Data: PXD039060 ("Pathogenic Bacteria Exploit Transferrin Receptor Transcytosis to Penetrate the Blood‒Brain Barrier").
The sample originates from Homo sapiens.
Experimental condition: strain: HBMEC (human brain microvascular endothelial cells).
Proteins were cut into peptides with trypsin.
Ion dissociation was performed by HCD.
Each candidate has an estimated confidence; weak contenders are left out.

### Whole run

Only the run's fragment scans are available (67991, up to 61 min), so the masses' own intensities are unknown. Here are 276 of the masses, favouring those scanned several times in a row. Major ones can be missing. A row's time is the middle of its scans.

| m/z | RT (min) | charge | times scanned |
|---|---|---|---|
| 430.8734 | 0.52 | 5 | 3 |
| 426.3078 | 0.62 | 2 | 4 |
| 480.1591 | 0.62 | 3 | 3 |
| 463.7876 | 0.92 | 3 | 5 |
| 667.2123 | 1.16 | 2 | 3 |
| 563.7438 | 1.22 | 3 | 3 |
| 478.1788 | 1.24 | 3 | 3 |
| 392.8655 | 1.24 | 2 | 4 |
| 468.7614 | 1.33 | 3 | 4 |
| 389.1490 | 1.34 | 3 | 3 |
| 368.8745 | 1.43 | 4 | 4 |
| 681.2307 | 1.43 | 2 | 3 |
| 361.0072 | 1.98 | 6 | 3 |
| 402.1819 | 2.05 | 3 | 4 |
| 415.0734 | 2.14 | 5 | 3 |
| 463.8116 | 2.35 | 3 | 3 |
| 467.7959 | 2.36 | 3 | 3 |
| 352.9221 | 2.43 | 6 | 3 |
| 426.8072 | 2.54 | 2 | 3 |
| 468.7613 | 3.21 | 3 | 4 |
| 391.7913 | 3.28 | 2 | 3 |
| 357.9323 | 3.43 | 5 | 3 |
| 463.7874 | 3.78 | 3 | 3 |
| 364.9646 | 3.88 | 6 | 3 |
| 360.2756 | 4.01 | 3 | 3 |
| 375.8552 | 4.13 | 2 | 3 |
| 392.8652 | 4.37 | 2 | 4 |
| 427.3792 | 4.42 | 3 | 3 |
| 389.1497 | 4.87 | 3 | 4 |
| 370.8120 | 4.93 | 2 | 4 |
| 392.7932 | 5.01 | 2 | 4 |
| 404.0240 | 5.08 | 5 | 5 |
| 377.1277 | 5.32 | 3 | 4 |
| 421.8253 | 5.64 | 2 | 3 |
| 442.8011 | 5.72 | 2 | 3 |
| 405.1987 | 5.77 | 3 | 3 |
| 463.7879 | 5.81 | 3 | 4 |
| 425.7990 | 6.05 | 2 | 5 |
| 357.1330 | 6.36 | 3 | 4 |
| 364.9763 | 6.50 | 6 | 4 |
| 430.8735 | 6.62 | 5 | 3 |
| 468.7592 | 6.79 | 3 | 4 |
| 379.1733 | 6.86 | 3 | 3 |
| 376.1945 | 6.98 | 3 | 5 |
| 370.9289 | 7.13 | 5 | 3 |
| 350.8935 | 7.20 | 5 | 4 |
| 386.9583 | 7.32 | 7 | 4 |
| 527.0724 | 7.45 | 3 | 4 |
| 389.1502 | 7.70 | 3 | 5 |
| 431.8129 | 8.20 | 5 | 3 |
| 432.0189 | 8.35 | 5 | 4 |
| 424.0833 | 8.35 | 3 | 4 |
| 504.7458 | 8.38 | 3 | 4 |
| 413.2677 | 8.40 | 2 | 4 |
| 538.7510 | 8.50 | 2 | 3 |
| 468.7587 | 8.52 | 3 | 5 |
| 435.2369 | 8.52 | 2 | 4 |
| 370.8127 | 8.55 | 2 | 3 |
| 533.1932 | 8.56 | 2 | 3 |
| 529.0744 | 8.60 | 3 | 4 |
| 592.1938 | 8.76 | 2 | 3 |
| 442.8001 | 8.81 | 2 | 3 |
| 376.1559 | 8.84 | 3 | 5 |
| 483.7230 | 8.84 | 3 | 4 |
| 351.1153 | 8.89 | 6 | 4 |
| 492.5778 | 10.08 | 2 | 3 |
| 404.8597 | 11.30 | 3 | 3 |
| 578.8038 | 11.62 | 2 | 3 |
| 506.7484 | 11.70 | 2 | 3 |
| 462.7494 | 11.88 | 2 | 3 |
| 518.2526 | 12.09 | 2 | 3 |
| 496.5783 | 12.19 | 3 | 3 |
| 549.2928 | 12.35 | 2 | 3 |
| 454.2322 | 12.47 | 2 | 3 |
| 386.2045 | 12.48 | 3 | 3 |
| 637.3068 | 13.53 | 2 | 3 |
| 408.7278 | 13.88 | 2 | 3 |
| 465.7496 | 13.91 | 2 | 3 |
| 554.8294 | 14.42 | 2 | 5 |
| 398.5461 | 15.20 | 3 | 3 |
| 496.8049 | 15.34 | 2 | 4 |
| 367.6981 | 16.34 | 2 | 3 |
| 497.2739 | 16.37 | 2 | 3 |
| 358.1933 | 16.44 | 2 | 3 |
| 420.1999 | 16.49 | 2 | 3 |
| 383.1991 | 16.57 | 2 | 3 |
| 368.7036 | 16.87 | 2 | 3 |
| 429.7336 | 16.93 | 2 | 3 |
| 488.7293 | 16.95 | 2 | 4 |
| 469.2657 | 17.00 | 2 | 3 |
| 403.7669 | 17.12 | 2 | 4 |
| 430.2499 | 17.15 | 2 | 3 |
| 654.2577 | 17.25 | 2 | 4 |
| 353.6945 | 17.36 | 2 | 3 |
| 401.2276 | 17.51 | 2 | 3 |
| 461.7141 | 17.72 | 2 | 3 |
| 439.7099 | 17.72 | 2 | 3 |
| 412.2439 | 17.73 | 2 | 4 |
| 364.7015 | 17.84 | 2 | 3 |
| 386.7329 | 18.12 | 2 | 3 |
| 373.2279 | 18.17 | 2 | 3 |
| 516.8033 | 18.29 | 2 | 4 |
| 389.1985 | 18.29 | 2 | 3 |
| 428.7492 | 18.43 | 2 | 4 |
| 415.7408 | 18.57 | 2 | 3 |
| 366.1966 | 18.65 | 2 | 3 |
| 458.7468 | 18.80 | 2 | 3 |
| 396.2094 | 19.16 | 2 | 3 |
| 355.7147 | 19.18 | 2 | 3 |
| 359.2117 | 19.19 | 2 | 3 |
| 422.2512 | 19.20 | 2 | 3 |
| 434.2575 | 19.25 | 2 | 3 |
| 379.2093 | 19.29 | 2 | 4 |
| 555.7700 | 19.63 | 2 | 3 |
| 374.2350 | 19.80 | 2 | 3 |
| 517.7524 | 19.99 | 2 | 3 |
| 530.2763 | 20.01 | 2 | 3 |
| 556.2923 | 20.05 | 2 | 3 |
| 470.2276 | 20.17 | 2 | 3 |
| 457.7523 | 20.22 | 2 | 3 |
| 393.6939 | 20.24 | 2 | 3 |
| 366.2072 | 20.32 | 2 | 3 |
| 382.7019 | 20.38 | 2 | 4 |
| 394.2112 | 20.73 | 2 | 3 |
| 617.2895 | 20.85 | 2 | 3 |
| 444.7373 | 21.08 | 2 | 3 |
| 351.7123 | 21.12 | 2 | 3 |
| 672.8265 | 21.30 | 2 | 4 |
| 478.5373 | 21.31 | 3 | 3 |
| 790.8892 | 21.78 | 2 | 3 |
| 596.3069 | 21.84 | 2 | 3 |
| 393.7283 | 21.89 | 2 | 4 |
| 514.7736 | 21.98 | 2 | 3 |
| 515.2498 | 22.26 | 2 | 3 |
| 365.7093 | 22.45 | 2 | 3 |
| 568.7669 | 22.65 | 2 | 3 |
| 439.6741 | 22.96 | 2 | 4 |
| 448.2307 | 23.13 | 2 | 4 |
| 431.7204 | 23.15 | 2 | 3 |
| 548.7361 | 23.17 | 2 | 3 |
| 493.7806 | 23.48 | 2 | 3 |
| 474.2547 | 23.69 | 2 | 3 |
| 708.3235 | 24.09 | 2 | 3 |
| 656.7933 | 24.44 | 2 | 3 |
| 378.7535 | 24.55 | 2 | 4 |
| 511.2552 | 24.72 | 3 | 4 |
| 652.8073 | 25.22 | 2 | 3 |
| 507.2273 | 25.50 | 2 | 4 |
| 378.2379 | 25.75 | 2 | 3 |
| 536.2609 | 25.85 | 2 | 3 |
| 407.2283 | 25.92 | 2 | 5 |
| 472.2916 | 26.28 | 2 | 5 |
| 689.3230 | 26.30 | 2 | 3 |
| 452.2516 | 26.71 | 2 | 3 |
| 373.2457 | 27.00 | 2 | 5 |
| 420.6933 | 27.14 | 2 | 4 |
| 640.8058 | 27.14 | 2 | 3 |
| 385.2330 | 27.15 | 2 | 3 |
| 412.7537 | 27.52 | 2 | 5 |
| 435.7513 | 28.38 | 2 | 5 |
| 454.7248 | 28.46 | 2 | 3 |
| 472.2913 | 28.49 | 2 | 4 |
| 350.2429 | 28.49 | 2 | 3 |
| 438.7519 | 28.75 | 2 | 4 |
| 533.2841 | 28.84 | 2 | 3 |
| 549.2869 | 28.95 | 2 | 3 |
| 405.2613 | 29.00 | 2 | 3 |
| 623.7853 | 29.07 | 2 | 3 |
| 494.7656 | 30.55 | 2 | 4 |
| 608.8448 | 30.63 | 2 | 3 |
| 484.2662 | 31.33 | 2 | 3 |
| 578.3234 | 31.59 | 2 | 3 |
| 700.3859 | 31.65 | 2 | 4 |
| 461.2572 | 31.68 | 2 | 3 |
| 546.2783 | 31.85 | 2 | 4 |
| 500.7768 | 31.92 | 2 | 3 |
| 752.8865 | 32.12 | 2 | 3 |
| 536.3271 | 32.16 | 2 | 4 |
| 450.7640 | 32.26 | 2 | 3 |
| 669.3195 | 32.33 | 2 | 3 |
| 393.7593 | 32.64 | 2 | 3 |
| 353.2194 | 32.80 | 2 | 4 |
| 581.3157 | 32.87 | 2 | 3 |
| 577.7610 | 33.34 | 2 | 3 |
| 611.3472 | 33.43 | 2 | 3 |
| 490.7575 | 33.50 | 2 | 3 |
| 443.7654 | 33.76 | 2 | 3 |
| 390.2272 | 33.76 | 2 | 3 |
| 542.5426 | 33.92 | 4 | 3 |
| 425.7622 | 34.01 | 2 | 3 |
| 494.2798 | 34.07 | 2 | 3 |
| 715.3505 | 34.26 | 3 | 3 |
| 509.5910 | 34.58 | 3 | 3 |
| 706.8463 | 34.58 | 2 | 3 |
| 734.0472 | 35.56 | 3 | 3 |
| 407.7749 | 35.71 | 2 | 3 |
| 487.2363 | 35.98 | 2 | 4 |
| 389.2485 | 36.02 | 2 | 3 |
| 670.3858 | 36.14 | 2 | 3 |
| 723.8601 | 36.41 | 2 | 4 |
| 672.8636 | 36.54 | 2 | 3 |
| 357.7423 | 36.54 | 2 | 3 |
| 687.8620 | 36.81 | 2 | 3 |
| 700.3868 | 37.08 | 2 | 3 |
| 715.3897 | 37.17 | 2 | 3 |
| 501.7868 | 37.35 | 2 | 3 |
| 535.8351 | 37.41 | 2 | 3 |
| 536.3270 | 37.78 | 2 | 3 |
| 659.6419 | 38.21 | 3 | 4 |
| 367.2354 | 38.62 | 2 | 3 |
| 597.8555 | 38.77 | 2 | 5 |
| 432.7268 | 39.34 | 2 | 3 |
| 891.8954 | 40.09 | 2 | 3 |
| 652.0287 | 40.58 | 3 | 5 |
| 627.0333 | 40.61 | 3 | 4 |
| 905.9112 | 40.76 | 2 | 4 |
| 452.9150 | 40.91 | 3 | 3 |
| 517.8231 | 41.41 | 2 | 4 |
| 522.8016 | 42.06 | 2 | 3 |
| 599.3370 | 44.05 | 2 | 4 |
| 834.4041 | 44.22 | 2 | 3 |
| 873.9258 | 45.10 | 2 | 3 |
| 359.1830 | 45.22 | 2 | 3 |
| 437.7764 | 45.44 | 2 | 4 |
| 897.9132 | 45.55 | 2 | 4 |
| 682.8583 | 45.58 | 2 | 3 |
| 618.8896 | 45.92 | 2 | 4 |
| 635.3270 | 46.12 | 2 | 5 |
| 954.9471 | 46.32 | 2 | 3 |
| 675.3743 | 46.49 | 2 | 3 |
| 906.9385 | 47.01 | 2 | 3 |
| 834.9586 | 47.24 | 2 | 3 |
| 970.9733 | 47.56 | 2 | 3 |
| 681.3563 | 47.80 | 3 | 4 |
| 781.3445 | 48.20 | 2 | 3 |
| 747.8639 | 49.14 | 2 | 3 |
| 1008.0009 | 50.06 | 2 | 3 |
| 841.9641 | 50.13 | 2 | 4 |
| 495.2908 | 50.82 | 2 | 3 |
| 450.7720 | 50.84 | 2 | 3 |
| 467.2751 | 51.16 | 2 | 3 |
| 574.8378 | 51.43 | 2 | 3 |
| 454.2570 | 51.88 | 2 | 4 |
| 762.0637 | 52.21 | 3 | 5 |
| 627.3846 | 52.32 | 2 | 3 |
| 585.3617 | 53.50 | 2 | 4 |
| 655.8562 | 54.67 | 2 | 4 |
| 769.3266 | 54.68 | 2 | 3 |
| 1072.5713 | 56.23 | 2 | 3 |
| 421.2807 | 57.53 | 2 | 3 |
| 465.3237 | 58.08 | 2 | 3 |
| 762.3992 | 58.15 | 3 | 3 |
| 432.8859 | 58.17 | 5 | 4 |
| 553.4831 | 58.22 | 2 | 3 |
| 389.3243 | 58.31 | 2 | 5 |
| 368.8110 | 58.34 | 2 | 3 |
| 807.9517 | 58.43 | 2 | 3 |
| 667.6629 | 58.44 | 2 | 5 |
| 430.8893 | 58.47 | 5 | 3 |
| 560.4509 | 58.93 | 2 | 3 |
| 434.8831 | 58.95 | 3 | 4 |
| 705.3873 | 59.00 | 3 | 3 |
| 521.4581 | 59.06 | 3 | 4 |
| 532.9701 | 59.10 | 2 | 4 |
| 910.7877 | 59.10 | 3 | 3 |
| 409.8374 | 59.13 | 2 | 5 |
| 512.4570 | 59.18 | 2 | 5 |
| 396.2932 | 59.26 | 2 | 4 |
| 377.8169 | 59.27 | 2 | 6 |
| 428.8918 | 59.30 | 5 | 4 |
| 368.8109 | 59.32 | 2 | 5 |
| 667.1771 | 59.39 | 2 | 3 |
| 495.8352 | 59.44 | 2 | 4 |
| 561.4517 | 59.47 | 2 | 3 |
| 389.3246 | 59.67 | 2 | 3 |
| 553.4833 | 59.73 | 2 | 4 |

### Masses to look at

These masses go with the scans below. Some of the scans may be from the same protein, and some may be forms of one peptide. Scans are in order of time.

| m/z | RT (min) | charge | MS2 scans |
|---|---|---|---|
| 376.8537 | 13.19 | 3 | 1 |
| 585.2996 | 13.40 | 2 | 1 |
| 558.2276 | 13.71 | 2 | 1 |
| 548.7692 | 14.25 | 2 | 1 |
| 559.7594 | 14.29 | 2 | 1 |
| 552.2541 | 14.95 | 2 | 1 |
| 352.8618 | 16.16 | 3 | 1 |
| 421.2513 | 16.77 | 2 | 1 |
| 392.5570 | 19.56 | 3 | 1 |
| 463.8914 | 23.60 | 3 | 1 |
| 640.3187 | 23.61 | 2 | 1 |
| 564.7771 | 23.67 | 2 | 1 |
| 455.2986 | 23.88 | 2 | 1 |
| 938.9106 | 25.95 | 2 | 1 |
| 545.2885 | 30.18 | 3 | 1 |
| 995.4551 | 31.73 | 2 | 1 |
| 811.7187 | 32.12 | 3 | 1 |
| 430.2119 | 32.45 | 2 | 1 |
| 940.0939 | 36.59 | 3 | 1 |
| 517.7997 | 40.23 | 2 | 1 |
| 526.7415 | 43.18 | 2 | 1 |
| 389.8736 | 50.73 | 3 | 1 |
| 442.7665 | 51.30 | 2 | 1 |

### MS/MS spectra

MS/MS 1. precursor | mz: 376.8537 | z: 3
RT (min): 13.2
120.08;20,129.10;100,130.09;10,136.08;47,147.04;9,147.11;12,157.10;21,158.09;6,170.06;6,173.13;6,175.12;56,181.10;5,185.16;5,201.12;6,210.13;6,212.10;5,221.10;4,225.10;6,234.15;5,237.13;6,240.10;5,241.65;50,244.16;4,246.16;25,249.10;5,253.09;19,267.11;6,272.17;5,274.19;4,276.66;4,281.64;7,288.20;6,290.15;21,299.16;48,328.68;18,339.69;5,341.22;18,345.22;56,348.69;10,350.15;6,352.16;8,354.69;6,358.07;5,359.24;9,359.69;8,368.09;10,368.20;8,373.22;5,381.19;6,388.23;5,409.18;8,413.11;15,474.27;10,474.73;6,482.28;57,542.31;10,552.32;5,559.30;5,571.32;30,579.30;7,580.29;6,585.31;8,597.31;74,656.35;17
Candidate sequences:
1. YQEHPDLAR (very strong)
Protein: Probable ATP-dependent RNA helicase DDX5 (DDX5, P17844)
Matched peaks: y1 = 175.12, y2 = 246.16, y3 = 359.24, y4 = 474.27, y5 = 571.32, y6++ = 354.69, y1-NH3 = 158.09, y8-NH3++ = 474.73, imm Y = 136.08

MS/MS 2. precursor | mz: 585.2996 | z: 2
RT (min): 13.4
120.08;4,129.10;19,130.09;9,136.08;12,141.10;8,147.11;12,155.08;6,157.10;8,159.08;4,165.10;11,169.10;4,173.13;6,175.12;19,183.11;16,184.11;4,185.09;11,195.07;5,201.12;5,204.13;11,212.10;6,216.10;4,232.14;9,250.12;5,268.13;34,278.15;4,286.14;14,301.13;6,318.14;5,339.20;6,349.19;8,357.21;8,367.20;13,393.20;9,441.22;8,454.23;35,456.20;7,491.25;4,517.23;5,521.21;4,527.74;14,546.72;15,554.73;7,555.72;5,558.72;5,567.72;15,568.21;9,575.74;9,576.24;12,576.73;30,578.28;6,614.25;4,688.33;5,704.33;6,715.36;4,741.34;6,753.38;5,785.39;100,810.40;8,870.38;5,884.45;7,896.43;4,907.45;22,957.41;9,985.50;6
Candidate sequences:
1. SPTVPSQNPSR (very strong)
Protein: Histone-lysine N-methyltransferase 2A (KMT2A, Q03164)
Matched peaks: y1 = 175.12, y6 = 688.33, y7 = 785.39, y7++ = 393.20, y8 = 884.45, y9 = 985.50, b2 = 185.09, b3 = 286.14, b3-H2O = 268.13, b4-H2O = 367.20, a2 = 157.10

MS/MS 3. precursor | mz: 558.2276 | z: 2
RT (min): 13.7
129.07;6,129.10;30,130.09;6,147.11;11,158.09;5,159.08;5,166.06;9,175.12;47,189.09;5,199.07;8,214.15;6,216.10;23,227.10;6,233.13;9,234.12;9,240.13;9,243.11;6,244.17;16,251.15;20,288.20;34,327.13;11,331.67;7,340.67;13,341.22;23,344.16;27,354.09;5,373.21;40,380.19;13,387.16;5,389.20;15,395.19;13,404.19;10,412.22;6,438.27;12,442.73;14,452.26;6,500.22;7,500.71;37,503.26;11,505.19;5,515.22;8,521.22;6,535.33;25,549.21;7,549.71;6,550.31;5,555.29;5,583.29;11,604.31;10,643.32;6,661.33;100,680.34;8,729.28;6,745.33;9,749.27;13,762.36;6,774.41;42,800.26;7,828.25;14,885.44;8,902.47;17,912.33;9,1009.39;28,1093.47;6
Candidate sequences: unknown

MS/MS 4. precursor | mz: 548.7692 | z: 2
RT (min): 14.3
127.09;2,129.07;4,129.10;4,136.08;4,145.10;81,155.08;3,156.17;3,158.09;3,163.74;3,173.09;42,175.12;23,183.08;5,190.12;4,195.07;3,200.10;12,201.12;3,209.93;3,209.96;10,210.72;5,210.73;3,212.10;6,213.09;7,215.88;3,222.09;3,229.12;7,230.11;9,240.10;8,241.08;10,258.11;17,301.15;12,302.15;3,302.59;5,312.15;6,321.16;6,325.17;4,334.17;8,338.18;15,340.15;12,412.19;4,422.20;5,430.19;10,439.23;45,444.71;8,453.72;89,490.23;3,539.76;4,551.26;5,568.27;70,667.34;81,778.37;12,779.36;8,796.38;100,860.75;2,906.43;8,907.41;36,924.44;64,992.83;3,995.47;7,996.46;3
Candidate sequences:
1. TAQEVETYR (very strong)
Protein: Probable ATP-dependent RNA helicase DDX5 (DDX5, P17844)
Matched peaks: y1 = 175.12, y2 = 338.18, y3 = 439.23, y4 = 568.27, y5 = 667.34, y5++ = 334.17, y6 = 796.38, y7 = 924.44, y8 = 995.47, b2 = 173.09, b3 = 301.15, b4 = 430.19, y1-NH3 = 158.09, y2-NH3 = 321.16, y3-NH3 = 422.20, y5-H2O++ = 325.17, y6-H2O = 778.37, y7-H2O = 906.43, y7-NH3 = 907.41, y7-H2O++ = 453.72, b2-H2O = 155.08, b4-H2O = 412.19, a2 = 145.10, prec-H2O++ = 539.76, internal AQ = 200.10, internal EV-CO = 201.12, internal EV = 229.12, internal QE-CO = 230.11, internal QE-H2O = 240.10, internal QE = 258.11, imm Y = 136.08

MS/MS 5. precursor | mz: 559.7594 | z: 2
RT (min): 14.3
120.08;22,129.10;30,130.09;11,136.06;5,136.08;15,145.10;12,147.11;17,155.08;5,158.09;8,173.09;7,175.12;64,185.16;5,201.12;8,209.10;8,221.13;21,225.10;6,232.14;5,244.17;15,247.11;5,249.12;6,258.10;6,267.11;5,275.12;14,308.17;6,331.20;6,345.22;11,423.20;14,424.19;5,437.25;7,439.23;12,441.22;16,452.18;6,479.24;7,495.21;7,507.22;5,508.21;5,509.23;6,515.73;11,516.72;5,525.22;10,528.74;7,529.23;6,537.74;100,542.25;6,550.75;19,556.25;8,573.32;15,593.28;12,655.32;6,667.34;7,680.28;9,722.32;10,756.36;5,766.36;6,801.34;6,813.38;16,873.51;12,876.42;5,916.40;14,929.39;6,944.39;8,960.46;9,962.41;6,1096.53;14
Against scan 4, this peptide measures about 21.98 Da heavier. Shared peaks include that scan's b2, y1, y3 and y5. Shifted by that mass: that scan's b4 to 452.18.
Candidate sequences:
1. TAQEVETYR and a sodium ion in place of a proton (+21.982 Da), position not fixed by the fragments (strong)
Protein: Probable ATP-dependent RNA helicase DDX5 (DDX5, P17844)
Matched peaks: y1 = 175.12, y3 = 439.23, y5 = 667.34, y8++ = 509.23, b2 = 173.09, b4 = 452.18, b6 = 680.28, b8 = 944.39, y1-NH3 = 158.09, y6-NH3 = 801.34, y7-NH3 = 929.39, b2-H2O = 155.08, a2 = 145.10, a8 = 916.40, prec-H2O++ = 550.75, imm Y = 136.08

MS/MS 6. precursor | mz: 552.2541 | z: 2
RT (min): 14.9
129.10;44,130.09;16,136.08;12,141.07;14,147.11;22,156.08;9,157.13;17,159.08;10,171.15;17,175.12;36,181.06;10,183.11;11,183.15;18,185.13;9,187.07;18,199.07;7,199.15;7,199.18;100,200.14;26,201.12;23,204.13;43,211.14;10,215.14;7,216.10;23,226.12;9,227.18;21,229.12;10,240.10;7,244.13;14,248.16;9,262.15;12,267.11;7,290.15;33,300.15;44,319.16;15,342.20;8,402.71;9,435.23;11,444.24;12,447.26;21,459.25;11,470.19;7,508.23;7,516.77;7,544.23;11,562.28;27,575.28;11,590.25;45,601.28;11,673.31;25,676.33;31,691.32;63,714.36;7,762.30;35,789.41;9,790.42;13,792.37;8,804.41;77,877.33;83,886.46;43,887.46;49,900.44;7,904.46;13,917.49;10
Candidate sequences:
1. LIDGDGAGDDR (very strong)
Protein: THO complex subunit 7 (THOC7, Q6I9Y2)
Matched peaks: y1 = 175.12, y2 = 290.15, y6 = 590.25, y8 = 762.30, y9 = 877.33, b2 = 227.18, b3 = 342.20, a2 = 199.18

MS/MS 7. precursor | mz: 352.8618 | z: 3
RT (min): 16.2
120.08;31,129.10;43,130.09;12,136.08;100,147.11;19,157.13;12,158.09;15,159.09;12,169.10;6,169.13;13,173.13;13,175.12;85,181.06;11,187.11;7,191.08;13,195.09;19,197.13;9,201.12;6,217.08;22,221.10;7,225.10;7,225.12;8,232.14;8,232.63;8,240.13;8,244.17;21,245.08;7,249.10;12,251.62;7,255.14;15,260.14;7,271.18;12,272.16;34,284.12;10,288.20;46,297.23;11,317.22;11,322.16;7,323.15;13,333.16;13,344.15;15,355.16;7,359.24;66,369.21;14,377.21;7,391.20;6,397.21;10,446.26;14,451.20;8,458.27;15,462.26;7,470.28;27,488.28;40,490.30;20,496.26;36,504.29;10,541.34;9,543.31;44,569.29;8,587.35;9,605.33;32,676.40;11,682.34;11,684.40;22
Candidate sequences:
1. DEKPVEAIR (very strong)
Protein: DnaJ homolog subfamily C member 3 (DNAJC3, Q13217)
Matched peaks: y1 = 175.12, y2 = 288.20, y3 = 359.24, y4 = 488.28, y5 = 587.35, y6 = 684.40, b2 = 245.08, b5 = 569.29, y1-NH3 = 158.09, y2-NH3 = 271.18, y4-H2O = 470.28, b3-H2O = 355.16, a2 = 217.08, internal PVEA = 397.21

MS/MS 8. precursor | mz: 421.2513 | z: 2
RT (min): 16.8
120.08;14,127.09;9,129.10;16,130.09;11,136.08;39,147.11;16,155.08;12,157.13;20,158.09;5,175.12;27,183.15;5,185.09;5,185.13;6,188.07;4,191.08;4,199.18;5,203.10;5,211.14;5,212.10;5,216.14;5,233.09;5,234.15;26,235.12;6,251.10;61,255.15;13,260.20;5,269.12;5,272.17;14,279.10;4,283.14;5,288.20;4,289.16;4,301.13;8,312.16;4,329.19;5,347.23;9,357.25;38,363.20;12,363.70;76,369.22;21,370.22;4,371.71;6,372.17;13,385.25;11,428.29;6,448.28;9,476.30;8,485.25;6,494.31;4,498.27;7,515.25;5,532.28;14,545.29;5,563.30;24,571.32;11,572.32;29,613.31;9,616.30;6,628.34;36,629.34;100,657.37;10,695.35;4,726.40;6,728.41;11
Candidate sequences:
1. LAYHPLK (very strong)
Protein: Protein Niban 2 (NIBAN2, Q96TA1)
Matched peaks: y1 = 147.11, y2 = 260.20, y3 = 357.25, y4 = 494.31, y5 = 657.37, y5++ = 329.19, y6 = 728.41, b2 = 185.13, b4 = 485.25, y1-H2O = 129.10, y1-NH3 = 130.09, y4-H2O = 476.30, a2 = 157.13, imm Y = 136.08

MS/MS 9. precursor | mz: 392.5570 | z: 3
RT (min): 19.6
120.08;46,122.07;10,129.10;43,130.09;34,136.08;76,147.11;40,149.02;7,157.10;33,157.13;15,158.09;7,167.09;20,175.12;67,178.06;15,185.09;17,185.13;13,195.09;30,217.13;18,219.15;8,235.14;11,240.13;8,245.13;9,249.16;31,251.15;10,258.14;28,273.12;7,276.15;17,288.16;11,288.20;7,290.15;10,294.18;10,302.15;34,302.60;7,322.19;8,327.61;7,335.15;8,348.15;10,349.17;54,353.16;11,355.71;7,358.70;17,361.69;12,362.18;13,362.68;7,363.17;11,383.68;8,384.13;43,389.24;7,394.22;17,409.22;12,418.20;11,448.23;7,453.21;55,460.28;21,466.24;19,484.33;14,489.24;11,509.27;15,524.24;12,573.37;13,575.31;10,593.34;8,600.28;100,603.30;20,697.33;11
Candidate sequences:
1. GHSALHIAIEK (very strong)
Protein: Transient receptor potential cation channel subfamily V member 2 (TRPV2, Q9Y5S1)
Matched peaks: y1 = 147.11, y2 = 276.15, y3 = 389.24, y4 = 460.28, y5 = 573.37, y6++ = 355.71, b2 = 195.09, b4 = 353.16, b5 = 466.24, b6 = 603.30, b6++ = 302.15, b7++ = 358.70, b8++ = 394.22, y1-H2O = 129.10, y1-NH3 = 130.09, y2-H2O = 258.14, b4-H2O = 335.15, b5-H2O = 448.23, a2 = 167.09, a6 = 575.31, internal ALH = 322.19, internal HSAL = 409.22

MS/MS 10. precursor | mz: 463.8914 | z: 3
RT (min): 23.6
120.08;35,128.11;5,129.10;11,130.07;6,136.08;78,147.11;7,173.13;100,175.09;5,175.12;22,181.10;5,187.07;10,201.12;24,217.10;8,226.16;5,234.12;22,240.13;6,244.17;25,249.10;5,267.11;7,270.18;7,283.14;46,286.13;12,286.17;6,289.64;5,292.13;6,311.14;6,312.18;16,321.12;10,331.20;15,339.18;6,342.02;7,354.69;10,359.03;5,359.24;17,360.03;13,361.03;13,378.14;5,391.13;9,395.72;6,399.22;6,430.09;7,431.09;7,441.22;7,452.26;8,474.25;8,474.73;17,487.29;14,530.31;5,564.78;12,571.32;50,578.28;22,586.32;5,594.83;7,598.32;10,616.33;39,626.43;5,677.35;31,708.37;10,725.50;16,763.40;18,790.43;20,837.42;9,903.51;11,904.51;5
Relative to scan 1, the neutral mass is about 261.11 Da heavier. Recurring here: scan 1's y1, y3, y5 and y6++.
Candidate sequences:
1. NFYQEHPDLAR (very strong)
Protein: Probable ATP-dependent RNA helicase DDX5 (DDX5, P17844)
Matched peaks: y1 = 175.12, y3 = 359.24, y5 = 571.32, y5++ = 286.17, y6 = 708.37, y6++ = 354.69, y7 = 837.42, y9++ = 564.78, y8-NH3++ = 474.73, a2 = 234.12, imm F = 120.08, imm Y = 136.08
Another precursor seems to contribute: TVEGVLIVHEHR, charge 3, m/z 463.59; its peaks: b2 = 201.12, y2 = 312.18, y3 = 441.22, y4 = 578.28, y5 = 677.35, y6 = 790.43, y7 = 903.51

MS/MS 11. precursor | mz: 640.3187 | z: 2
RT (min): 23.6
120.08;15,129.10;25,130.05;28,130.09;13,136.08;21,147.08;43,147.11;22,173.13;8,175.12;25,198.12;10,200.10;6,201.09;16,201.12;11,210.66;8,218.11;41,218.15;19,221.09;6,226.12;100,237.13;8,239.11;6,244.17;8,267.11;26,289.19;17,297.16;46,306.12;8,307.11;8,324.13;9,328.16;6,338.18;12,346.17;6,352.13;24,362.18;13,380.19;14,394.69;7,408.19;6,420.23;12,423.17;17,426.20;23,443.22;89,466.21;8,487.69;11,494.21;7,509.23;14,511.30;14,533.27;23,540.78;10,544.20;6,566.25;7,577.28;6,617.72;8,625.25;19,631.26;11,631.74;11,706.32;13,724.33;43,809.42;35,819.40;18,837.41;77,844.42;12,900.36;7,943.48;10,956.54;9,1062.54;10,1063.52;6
Candidate sequences:
1. HEIEGTGLPQAQ (very strong)
Protein: Protein Niban 2 (NIBAN2, Q96TA1)
Matched peaks: y1 = 147.08, y2 = 218.11, y3 = 346.17, y4 = 443.22, b2 = 267.11, b3 = 380.19, b4 = 509.23, b7 = 724.33, b8 = 837.41, y1-NH3 = 130.05, y2-H2O = 200.10, y2-NH3 = 201.09, y3-H2O = 328.16, y4-NH3 = 426.20, b3-H2O = 362.18, b7-H2O = 706.32, b8-H2O = 819.40, a2 = 239.11, a8 = 809.42, internal PQ-CO = 198.12, internal PQ = 226.12, internal PQA = 297.16

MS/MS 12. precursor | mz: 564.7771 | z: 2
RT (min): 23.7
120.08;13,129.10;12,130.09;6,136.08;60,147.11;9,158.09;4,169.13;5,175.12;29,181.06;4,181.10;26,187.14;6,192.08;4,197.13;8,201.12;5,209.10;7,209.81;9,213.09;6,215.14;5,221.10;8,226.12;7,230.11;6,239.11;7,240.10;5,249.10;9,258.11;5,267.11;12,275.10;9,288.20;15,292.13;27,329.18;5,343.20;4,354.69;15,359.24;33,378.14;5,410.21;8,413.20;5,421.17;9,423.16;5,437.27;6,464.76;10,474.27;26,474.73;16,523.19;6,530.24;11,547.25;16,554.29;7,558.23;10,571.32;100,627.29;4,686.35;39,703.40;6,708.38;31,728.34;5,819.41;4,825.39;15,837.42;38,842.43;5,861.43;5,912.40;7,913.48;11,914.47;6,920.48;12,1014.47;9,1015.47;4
Same neutral mass as scan 1, at another charge, but 10 min later. Recurring here: that scan's y1, y3, y4, y5 and y6++.
Candidate sequences:
1. YQEHPDLAR (very strong)
Protein: Probable ATP-dependent RNA helicase DDX5 (DDX5, P17844)
Matched peaks: y1 = 175.12, y3 = 359.24, y4 = 474.27, y5 = 571.32, y6 = 708.38, y6++ = 354.69, y7 = 837.42, b2 = 292.13, b3 = 421.17, b4 = 558.23, y1-NH3 = 158.09, y5-NH3 = 554.29, y7-H2O = 819.41, y7-H2O++ = 410.21, y8-NH3++ = 474.73, b2-NH3 = 275.10, a4 = 530.24, internal PD = 213.09, internal QE-CO = 230.11, internal EH-CO = 239.11, internal QE-H2O = 240.10, internal EH-H2O = 249.10, internal QE = 258.11, internal EH = 267.11, imm Y = 136.08

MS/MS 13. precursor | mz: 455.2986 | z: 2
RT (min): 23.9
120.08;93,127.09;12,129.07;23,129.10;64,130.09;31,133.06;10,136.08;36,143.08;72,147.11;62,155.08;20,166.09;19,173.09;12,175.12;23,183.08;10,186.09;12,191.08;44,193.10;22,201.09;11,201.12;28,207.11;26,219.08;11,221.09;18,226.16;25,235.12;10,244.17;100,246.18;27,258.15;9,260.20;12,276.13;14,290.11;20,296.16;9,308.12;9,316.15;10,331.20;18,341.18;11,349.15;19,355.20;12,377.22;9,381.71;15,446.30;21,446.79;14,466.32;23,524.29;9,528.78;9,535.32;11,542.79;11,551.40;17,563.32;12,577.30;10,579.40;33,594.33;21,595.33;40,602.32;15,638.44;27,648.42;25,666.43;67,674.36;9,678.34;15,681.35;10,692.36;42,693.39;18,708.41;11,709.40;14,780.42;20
Candidate sequences:
1. RIPVLSPK (very strong)
Protein: Zinc finger CCCH domain-containing protein 14 (ZC3H14, Q6PJT7)
Matched peaks: y1 = 147.11, y2 = 244.17, y3 = 331.20, b4 = 466.32, b5 = 579.40, b6 = 666.43, y1-H2O = 129.10, y1-NH3 = 130.09, y2-H2O = 226.16, b6-H2O = 648.42, a5 = 551.40, a6 = 638.44, prec-H2O++ = 446.30

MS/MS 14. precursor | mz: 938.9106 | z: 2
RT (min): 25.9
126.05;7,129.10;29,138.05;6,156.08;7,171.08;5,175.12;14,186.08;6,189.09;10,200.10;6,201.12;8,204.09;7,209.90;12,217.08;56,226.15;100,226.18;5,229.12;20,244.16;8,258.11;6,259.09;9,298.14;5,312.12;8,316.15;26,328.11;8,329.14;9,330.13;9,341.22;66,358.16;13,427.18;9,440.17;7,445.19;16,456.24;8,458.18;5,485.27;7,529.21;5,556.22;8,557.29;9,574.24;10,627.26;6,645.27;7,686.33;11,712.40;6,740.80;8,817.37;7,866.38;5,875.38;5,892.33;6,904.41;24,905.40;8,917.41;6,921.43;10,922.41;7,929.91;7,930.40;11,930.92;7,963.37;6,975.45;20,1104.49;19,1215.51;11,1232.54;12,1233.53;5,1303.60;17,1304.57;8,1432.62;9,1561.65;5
Candidate sequences:
1. SEVEEAQEASMETDPKP (very strong)
Protein: THO complex subunit 7 (THOC7, Q6I9Y2)
Matched peaks: y2 = 244.16, y3 = 341.22, y4 = 456.24, y5 = 557.29, y6 = 686.33, y7 = 817.37, y8 = 904.41, y9 = 975.45, y10 = 1104.49, y11 = 1232.54, y13 = 1432.62, y14 = 1561.65, b2 = 217.08, b3 = 316.15, b4 = 445.19, b5 = 574.24, b6 = 645.27, y2-H2O = 226.15, y11-NH3 = 1215.51, b3-H2O = 298.14, b4-H2O = 427.18, b5-H2O = 556.22, b6-H2O = 627.26, a2 = 189.09, prec-H2O++ = 929.91, prec-NH3++ = 930.40, internal AQ = 200.10, internal EV-CO = 201.12, internal EV = 229.12, internal QE = 258.11, internal EE = 259.09, internal EEA-H2O = 312.12, internal EAQ = 329.14, internal EEA = 330.13, internal EVE = 358.16, internal EEAQ = 458.18

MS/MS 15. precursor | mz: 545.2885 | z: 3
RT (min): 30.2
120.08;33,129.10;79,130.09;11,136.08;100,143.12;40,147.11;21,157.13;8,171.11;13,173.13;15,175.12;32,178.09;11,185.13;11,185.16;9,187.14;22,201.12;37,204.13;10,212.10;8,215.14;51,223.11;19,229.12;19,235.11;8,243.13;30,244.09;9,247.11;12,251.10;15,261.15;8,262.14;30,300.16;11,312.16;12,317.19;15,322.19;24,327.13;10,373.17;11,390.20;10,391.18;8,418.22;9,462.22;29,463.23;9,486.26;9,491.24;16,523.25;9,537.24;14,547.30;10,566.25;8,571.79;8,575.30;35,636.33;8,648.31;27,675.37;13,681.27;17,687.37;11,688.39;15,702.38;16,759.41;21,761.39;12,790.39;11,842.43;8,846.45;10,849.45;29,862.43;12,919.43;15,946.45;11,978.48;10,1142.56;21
Candidate sequences:
1. YSLKPNDQILAEDK (very strong)
Protein: Adenosine kinase (ADK, P55263)
Matched peaks: y1 = 147.11, y2 = 262.14, y3 = 391.18, y4 = 462.22, y5 = 575.30, y6 = 688.39, y10 = 1142.56, y10++ = 571.79, b2 = 251.10, b8 = 946.45, y1-H2O = 129.10, y1-NH3 = 130.09, y3-H2O = 373.17, a2 = 223.11, internal PND = 327.13, imm Y = 136.08

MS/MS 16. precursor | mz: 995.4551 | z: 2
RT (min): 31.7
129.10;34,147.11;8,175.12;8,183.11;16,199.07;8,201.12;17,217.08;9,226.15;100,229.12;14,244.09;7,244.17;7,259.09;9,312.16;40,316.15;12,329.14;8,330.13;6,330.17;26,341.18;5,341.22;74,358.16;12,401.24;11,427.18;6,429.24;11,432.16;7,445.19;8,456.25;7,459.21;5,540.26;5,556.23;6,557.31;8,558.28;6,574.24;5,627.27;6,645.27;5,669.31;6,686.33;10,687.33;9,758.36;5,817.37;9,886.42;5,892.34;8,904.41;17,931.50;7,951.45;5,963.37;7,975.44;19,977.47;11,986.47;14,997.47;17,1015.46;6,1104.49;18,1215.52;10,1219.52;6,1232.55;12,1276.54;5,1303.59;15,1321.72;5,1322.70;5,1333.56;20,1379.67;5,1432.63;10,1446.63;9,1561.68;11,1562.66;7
Against scan 14, the neutral mass is about 113.09 Da heavier. Shared peaks include that scan's y6, y7, y8, y9, y10, y11, y13 and y14. Shifted by that mass: that scan's b2 to 330.17 (b3 here), b3 to 429.24 (b4 here), b4 to 558.28 (b5 here), b5 to 687.33 (b6 here), b6 to 758.36 (b7 here).
Candidate sequences:
1. LSEVEEAQEASMETDPKP (very strong)
Protein: THO complex subunit 7 (THOC7, Q6I9Y2)
Matched peaks: y2 = 244.17, y3 = 341.22, y4 = 456.25, y6 = 686.33, y7 = 817.37, y8 = 904.41, y9 = 975.44, y10 = 1104.49, y11 = 1232.55, y12 = 1303.59, y13 = 1432.63, y14 = 1561.68, b2 = 201.12, b3 = 330.17, b4 = 429.24, b5 = 558.28, b6 = 687.33, b7 = 758.36, b8 = 886.42, b9 = 1015.46, y2-H2O = 226.15, y11-NH3 = 1215.52, b2-H2O = 183.11, b3-H2O = 312.16, b5-H2O = 540.26, b6-H2O = 669.31, a4 = 401.24, internal SE-H2O = 199.07, internal SE = 217.08, internal EV = 229.12, internal EE = 259.09, internal SEV = 316.15, internal EAQ = 329.14, internal EEA = 330.13, internal DPK = 341.18, internal EVE = 358.16, internal SEVE = 445.19

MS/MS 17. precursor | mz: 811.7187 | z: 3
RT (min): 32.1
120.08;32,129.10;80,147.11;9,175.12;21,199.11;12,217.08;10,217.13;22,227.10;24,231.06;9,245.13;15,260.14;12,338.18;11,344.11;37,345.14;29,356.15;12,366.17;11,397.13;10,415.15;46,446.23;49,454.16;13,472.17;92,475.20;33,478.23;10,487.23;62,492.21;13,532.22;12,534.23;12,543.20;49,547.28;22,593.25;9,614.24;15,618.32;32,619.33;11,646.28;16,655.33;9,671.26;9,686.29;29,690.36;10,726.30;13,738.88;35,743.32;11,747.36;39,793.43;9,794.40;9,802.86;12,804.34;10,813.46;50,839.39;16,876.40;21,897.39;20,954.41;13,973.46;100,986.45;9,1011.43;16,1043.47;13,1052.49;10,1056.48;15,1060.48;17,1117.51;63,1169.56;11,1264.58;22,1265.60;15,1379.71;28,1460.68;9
Candidate sequences:
1. AMKPPGGESSNLFGSPEEATPSSR (strong)
Protein: Jupiter microtubule associated homolog 2 (JPT2, Q9H910)
Matched peaks: y1 = 175.12, y4 = 446.23, y5 = 547.28, y6 = 618.32, y7 = 747.36, y8 = 876.40, y9 = 973.46, y9++ = 487.23, y10 = 1060.48, y11 = 1117.51, y12 = 1264.58, b11 = 1056.48, b12 = 1169.56, b15 = 1460.68, y9-H2O++ = 478.23, y10-NH3 = 1043.47, internal PEE = 356.15, imm F = 120.08

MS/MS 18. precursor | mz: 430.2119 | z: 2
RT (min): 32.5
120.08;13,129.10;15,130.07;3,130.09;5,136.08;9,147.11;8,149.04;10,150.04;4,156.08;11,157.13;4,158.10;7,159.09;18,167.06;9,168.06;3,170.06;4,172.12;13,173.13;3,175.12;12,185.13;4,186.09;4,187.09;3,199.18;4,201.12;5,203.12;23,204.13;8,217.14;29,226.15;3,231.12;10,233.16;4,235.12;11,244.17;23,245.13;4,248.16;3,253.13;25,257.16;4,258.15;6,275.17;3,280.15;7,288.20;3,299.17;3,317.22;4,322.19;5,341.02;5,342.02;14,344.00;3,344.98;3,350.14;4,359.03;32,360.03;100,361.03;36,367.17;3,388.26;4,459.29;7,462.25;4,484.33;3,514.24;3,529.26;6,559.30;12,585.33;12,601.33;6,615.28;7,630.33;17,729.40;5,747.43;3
Candidate sequences:
1. MLTFNPH (moderate)
Protein: Mitogen-activated protein kinase 1 (MAPK1, P28482) (or a close relative), if the peptide is right
Matched peaks: y1 = 156.08, y2 = 253.13, y3 = 367.17, y4 = 514.24, y5 = 615.28, b2 = 245.13, y2-H2O = 235.12, a2 = 217.14, imm F = 120.08

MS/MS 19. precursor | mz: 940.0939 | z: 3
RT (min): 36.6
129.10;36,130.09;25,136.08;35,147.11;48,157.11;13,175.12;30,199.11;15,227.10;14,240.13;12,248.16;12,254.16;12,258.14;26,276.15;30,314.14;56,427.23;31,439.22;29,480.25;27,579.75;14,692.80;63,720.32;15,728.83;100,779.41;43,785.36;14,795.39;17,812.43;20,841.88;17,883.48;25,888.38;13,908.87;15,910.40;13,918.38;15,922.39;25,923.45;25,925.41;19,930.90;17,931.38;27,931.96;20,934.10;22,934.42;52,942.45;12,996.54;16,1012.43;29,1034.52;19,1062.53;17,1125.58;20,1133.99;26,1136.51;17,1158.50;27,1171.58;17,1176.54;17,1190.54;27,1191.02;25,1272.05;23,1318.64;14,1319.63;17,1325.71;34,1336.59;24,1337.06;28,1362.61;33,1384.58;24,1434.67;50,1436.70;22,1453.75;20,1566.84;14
Candidate sequences:
1. RPPEPTTPWQEDPEPEDENLYEK with a sodium ion in place of a proton (+21.982 Da) (unlocalised) (strong)
Protein: NADH dehydrogenase [ubiquinone] 1 beta subcomplex subunit 11, mitochondrial (NDUFB11, Q9NX14)
Matched peaks: y1 = 147.11, y2 = 276.15, y3 = 439.22, y6 = 795.39, y7 = 910.40, y9 = 1158.50, y9++ = 579.75, y11 = 1384.58, y11++ = 692.80, b2 = 254.16, b4 = 480.25, b7 = 779.41, b9 = 1062.53, b11 = 1319.63, b12 = 1434.67, b17++ = 1012.43, b19++ = 1133.99, b20++ = 1190.54, b21++ = 1272.05, b22++ = 1336.59, y1-H2O = 129.10, y1-NH3 = 130.09, y2-H2O = 258.14, prec-H2O+++ = 934.10, prec-NH3+++ = 934.42, internal PT = 199.11, internal PE = 227.10, imm Y = 136.08

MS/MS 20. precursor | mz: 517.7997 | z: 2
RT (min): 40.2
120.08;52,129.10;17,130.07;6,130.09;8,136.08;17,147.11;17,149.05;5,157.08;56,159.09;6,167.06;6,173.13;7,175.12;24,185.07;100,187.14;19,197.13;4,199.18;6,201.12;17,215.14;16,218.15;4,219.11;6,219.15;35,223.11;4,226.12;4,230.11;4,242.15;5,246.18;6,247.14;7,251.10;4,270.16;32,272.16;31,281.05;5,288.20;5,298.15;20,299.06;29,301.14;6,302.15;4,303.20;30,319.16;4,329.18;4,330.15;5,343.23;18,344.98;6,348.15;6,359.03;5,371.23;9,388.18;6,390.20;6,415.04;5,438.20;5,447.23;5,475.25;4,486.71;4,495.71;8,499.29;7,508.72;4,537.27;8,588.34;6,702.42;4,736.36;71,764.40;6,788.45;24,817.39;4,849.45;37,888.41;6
Candidate sequences:
1. FVSLLQEAK (very strong)
Protein: Transcription factor E2F4 (E2F4, Q16254) (or a close relative)
Matched peaks: y1 = 147.11, y2 = 218.15, y4 = 475.25, y5 = 588.34, y7 = 788.45, b2 = 247.14, y1-H2O = 129.10, y1-NH3 = 130.09, y2-NH3 = 201.12, y3-H2O = 329.18, a2 = 219.15, imm F = 120.08

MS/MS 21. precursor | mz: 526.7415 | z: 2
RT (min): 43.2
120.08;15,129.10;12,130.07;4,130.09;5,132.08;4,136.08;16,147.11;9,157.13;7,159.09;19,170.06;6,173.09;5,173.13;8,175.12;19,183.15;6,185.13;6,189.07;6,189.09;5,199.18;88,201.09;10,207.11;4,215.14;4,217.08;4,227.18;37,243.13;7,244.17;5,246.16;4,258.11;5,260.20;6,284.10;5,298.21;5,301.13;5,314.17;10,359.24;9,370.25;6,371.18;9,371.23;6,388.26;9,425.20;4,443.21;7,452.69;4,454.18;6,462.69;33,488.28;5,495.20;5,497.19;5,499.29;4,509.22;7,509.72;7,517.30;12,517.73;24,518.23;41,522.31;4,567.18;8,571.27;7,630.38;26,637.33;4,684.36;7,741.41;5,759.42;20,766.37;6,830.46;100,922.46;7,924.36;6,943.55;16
Candidate sequences:
1. WNLDELPK + a calcium ion in place of two protons (+37.947 Da) (site open) (weak)
Protein: Probable ATP-dependent RNA helicase DDX5 (DDX5, P17844), if the peptide is right
Matched peaks: y1 = 147.11, y2 = 244.17, b2 = 301.13, b4 = 567.18, y1-H2O = 129.10, y1-NH3 = 130.09, b2-NH3 = 284.10, prec-H2O++ = 517.73, prec-NH3++ = 518.23, imm W = 159.09

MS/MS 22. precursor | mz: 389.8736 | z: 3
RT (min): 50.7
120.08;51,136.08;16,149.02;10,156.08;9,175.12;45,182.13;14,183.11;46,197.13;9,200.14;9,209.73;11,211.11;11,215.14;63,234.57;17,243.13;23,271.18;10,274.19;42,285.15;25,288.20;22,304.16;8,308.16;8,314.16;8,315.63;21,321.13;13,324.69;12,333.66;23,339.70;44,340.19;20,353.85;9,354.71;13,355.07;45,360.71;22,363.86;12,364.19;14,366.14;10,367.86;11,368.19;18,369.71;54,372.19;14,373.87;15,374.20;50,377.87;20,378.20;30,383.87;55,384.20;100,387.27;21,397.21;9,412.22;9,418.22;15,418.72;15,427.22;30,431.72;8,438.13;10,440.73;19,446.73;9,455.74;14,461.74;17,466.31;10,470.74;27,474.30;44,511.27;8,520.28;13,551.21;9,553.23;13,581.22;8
Candidate sequences:
1. QVSDLISVLR + a calcium ion in place of two protons (+37.947 Da) (site open) (strong)
Protein: Probable ATP-dependent RNA helicase DDX5 (DDX5, P17844)
Matched peaks: y1 = 175.12, y2 = 288.20, y3 = 387.27, y4 = 474.30, y7++ = 427.22, y7+++ = 285.15, y8++ = 470.74, y8+++ = 314.16, y9++ = 520.28, b5 = 581.22, y2-NH3 = 271.18, y7-H2O++ = 418.22, y7-NH3++ = 418.72, y8-H2O++ = 461.74, y9-H2O++ = 511.27, b2-NH3 = 211.11, a2 = 200.14, a5 = 553.23, prec-H2O+++ = 383.87, prec-NH3+++ = 384.20

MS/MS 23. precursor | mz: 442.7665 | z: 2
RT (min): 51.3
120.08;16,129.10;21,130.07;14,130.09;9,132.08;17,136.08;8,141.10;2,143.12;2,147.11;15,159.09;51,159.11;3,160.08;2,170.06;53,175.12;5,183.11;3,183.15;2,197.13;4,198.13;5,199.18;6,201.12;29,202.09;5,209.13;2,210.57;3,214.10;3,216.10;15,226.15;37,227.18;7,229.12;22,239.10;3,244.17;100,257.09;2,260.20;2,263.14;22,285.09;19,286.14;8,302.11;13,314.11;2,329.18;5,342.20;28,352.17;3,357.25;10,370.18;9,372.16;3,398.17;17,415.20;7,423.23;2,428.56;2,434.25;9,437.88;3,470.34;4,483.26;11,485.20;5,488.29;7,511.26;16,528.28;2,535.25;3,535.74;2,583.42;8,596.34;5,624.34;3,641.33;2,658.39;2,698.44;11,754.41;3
Candidate sequences:
1. WDLLIPK (very strong)
Protein: Transient receptor potential cation channel subfamily V member 2 (TRPV2, Q9Y5S1)
Matched peaks: y1 = 147.11, y2 = 244.17, y3 = 357.25, y4 = 470.34, y5 = 583.42, y6 = 698.44, b2 = 302.11, b3 = 415.20, b4 = 528.28, y1-H2O = 129.10, y1-NH3 = 130.09, y2-H2O = 226.15, prec-NH3++ = 434.25, internal DLL = 342.20, imm W = 159.09

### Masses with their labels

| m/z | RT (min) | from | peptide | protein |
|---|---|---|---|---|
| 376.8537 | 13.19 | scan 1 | YQEHPDLAR | DDX5 |
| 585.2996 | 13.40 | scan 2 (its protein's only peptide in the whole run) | SPTVPSQNPSR | KMT2A (rests on one peptide) |
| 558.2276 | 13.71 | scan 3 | no label | - |
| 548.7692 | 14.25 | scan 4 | TAQEVETYR | DDX5 |
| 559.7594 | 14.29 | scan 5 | TAQEVETYR + a sodium ion in place of a proton (+21.982 Da) (site open) | DDX5 |
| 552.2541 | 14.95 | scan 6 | LIDGDGAGDDR | THOC7 |
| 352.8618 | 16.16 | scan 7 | DEKPVEAIR | DNAJC3 |
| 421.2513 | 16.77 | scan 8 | LAYHPLK | NIBAN2 |
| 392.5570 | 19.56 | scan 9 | GHSALHIAIEK | TRPV2 |
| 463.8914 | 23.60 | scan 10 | NFYQEHPDLAR | DDX5 |
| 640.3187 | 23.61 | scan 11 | HEIEGTGLPQAQ | NIBAN2 |
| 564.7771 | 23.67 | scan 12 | YQEHPDLAR | DDX5 |
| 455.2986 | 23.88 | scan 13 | RIPVLSPK | ZC3H14 |
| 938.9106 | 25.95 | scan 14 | SEVEEAQEASMETDPKP | THOC7 |
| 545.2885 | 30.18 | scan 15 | YSLKPNDQILAEDK | ADK |
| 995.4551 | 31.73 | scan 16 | LSEVEEAQEASMETDPKP | THOC7 |
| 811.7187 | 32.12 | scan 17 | AMKPPGGESSNLFGSPEEATPSSR | JPT2 |
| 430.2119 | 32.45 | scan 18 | MLTFNPH (uncertain) | MAPK1 (or a close relative), if the peptide is right |
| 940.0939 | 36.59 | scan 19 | RPPEPTTPWQEDPEPEDENLYEK and a sodium ion in place of a proton (+21.982 Da), position not fixed by the fragments | NDUFB11 |
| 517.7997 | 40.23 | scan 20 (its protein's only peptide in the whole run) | FVSLLQEAK | E2F4 (or a close relative) (rests on one peptide) |
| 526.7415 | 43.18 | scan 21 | WNLDELPK and a calcium ion in place of two protons (+37.947 Da), position not fixed by the fragments (only a guess) | DDX5, if the peptide is right |
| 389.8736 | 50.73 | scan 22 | QVSDLISVLR and a calcium ion in place of two protons (+37.947 Da), position not fixed by the fragments | DDX5 |
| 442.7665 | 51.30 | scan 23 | WDLLIPK | TRPV2 |

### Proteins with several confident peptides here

- Scans 1, 4, 5, 10, 12 and 22: 4 peptides of Probable ATP-dependent RNA helicase DDX5 (DDX5, P17844). These scans cover residues 57-67, 69-77 and 452-461 of its 614 residues. Scan 21 may belong here too.
- Scans 6, 14 and 16: 3 peptides of THO complex subunit 7 (THOC7, Q6I9Y2). These scans cover residues 15-25 and 187-204 of its 204 residues.
- Scans 8 and 11: 2 peptides of Protein Niban 2 (NIBAN2, Q96TA1). These scans cover residues 46-57 and 395-401 of its 746 residues.
- Scans 9 and 23: 2 peptides of Transient receptor potential cation channel subfamily V member 2 (TRPV2, Q9Y5S1). These scans cover residues 163-173 and 384-390 of its 764 residues.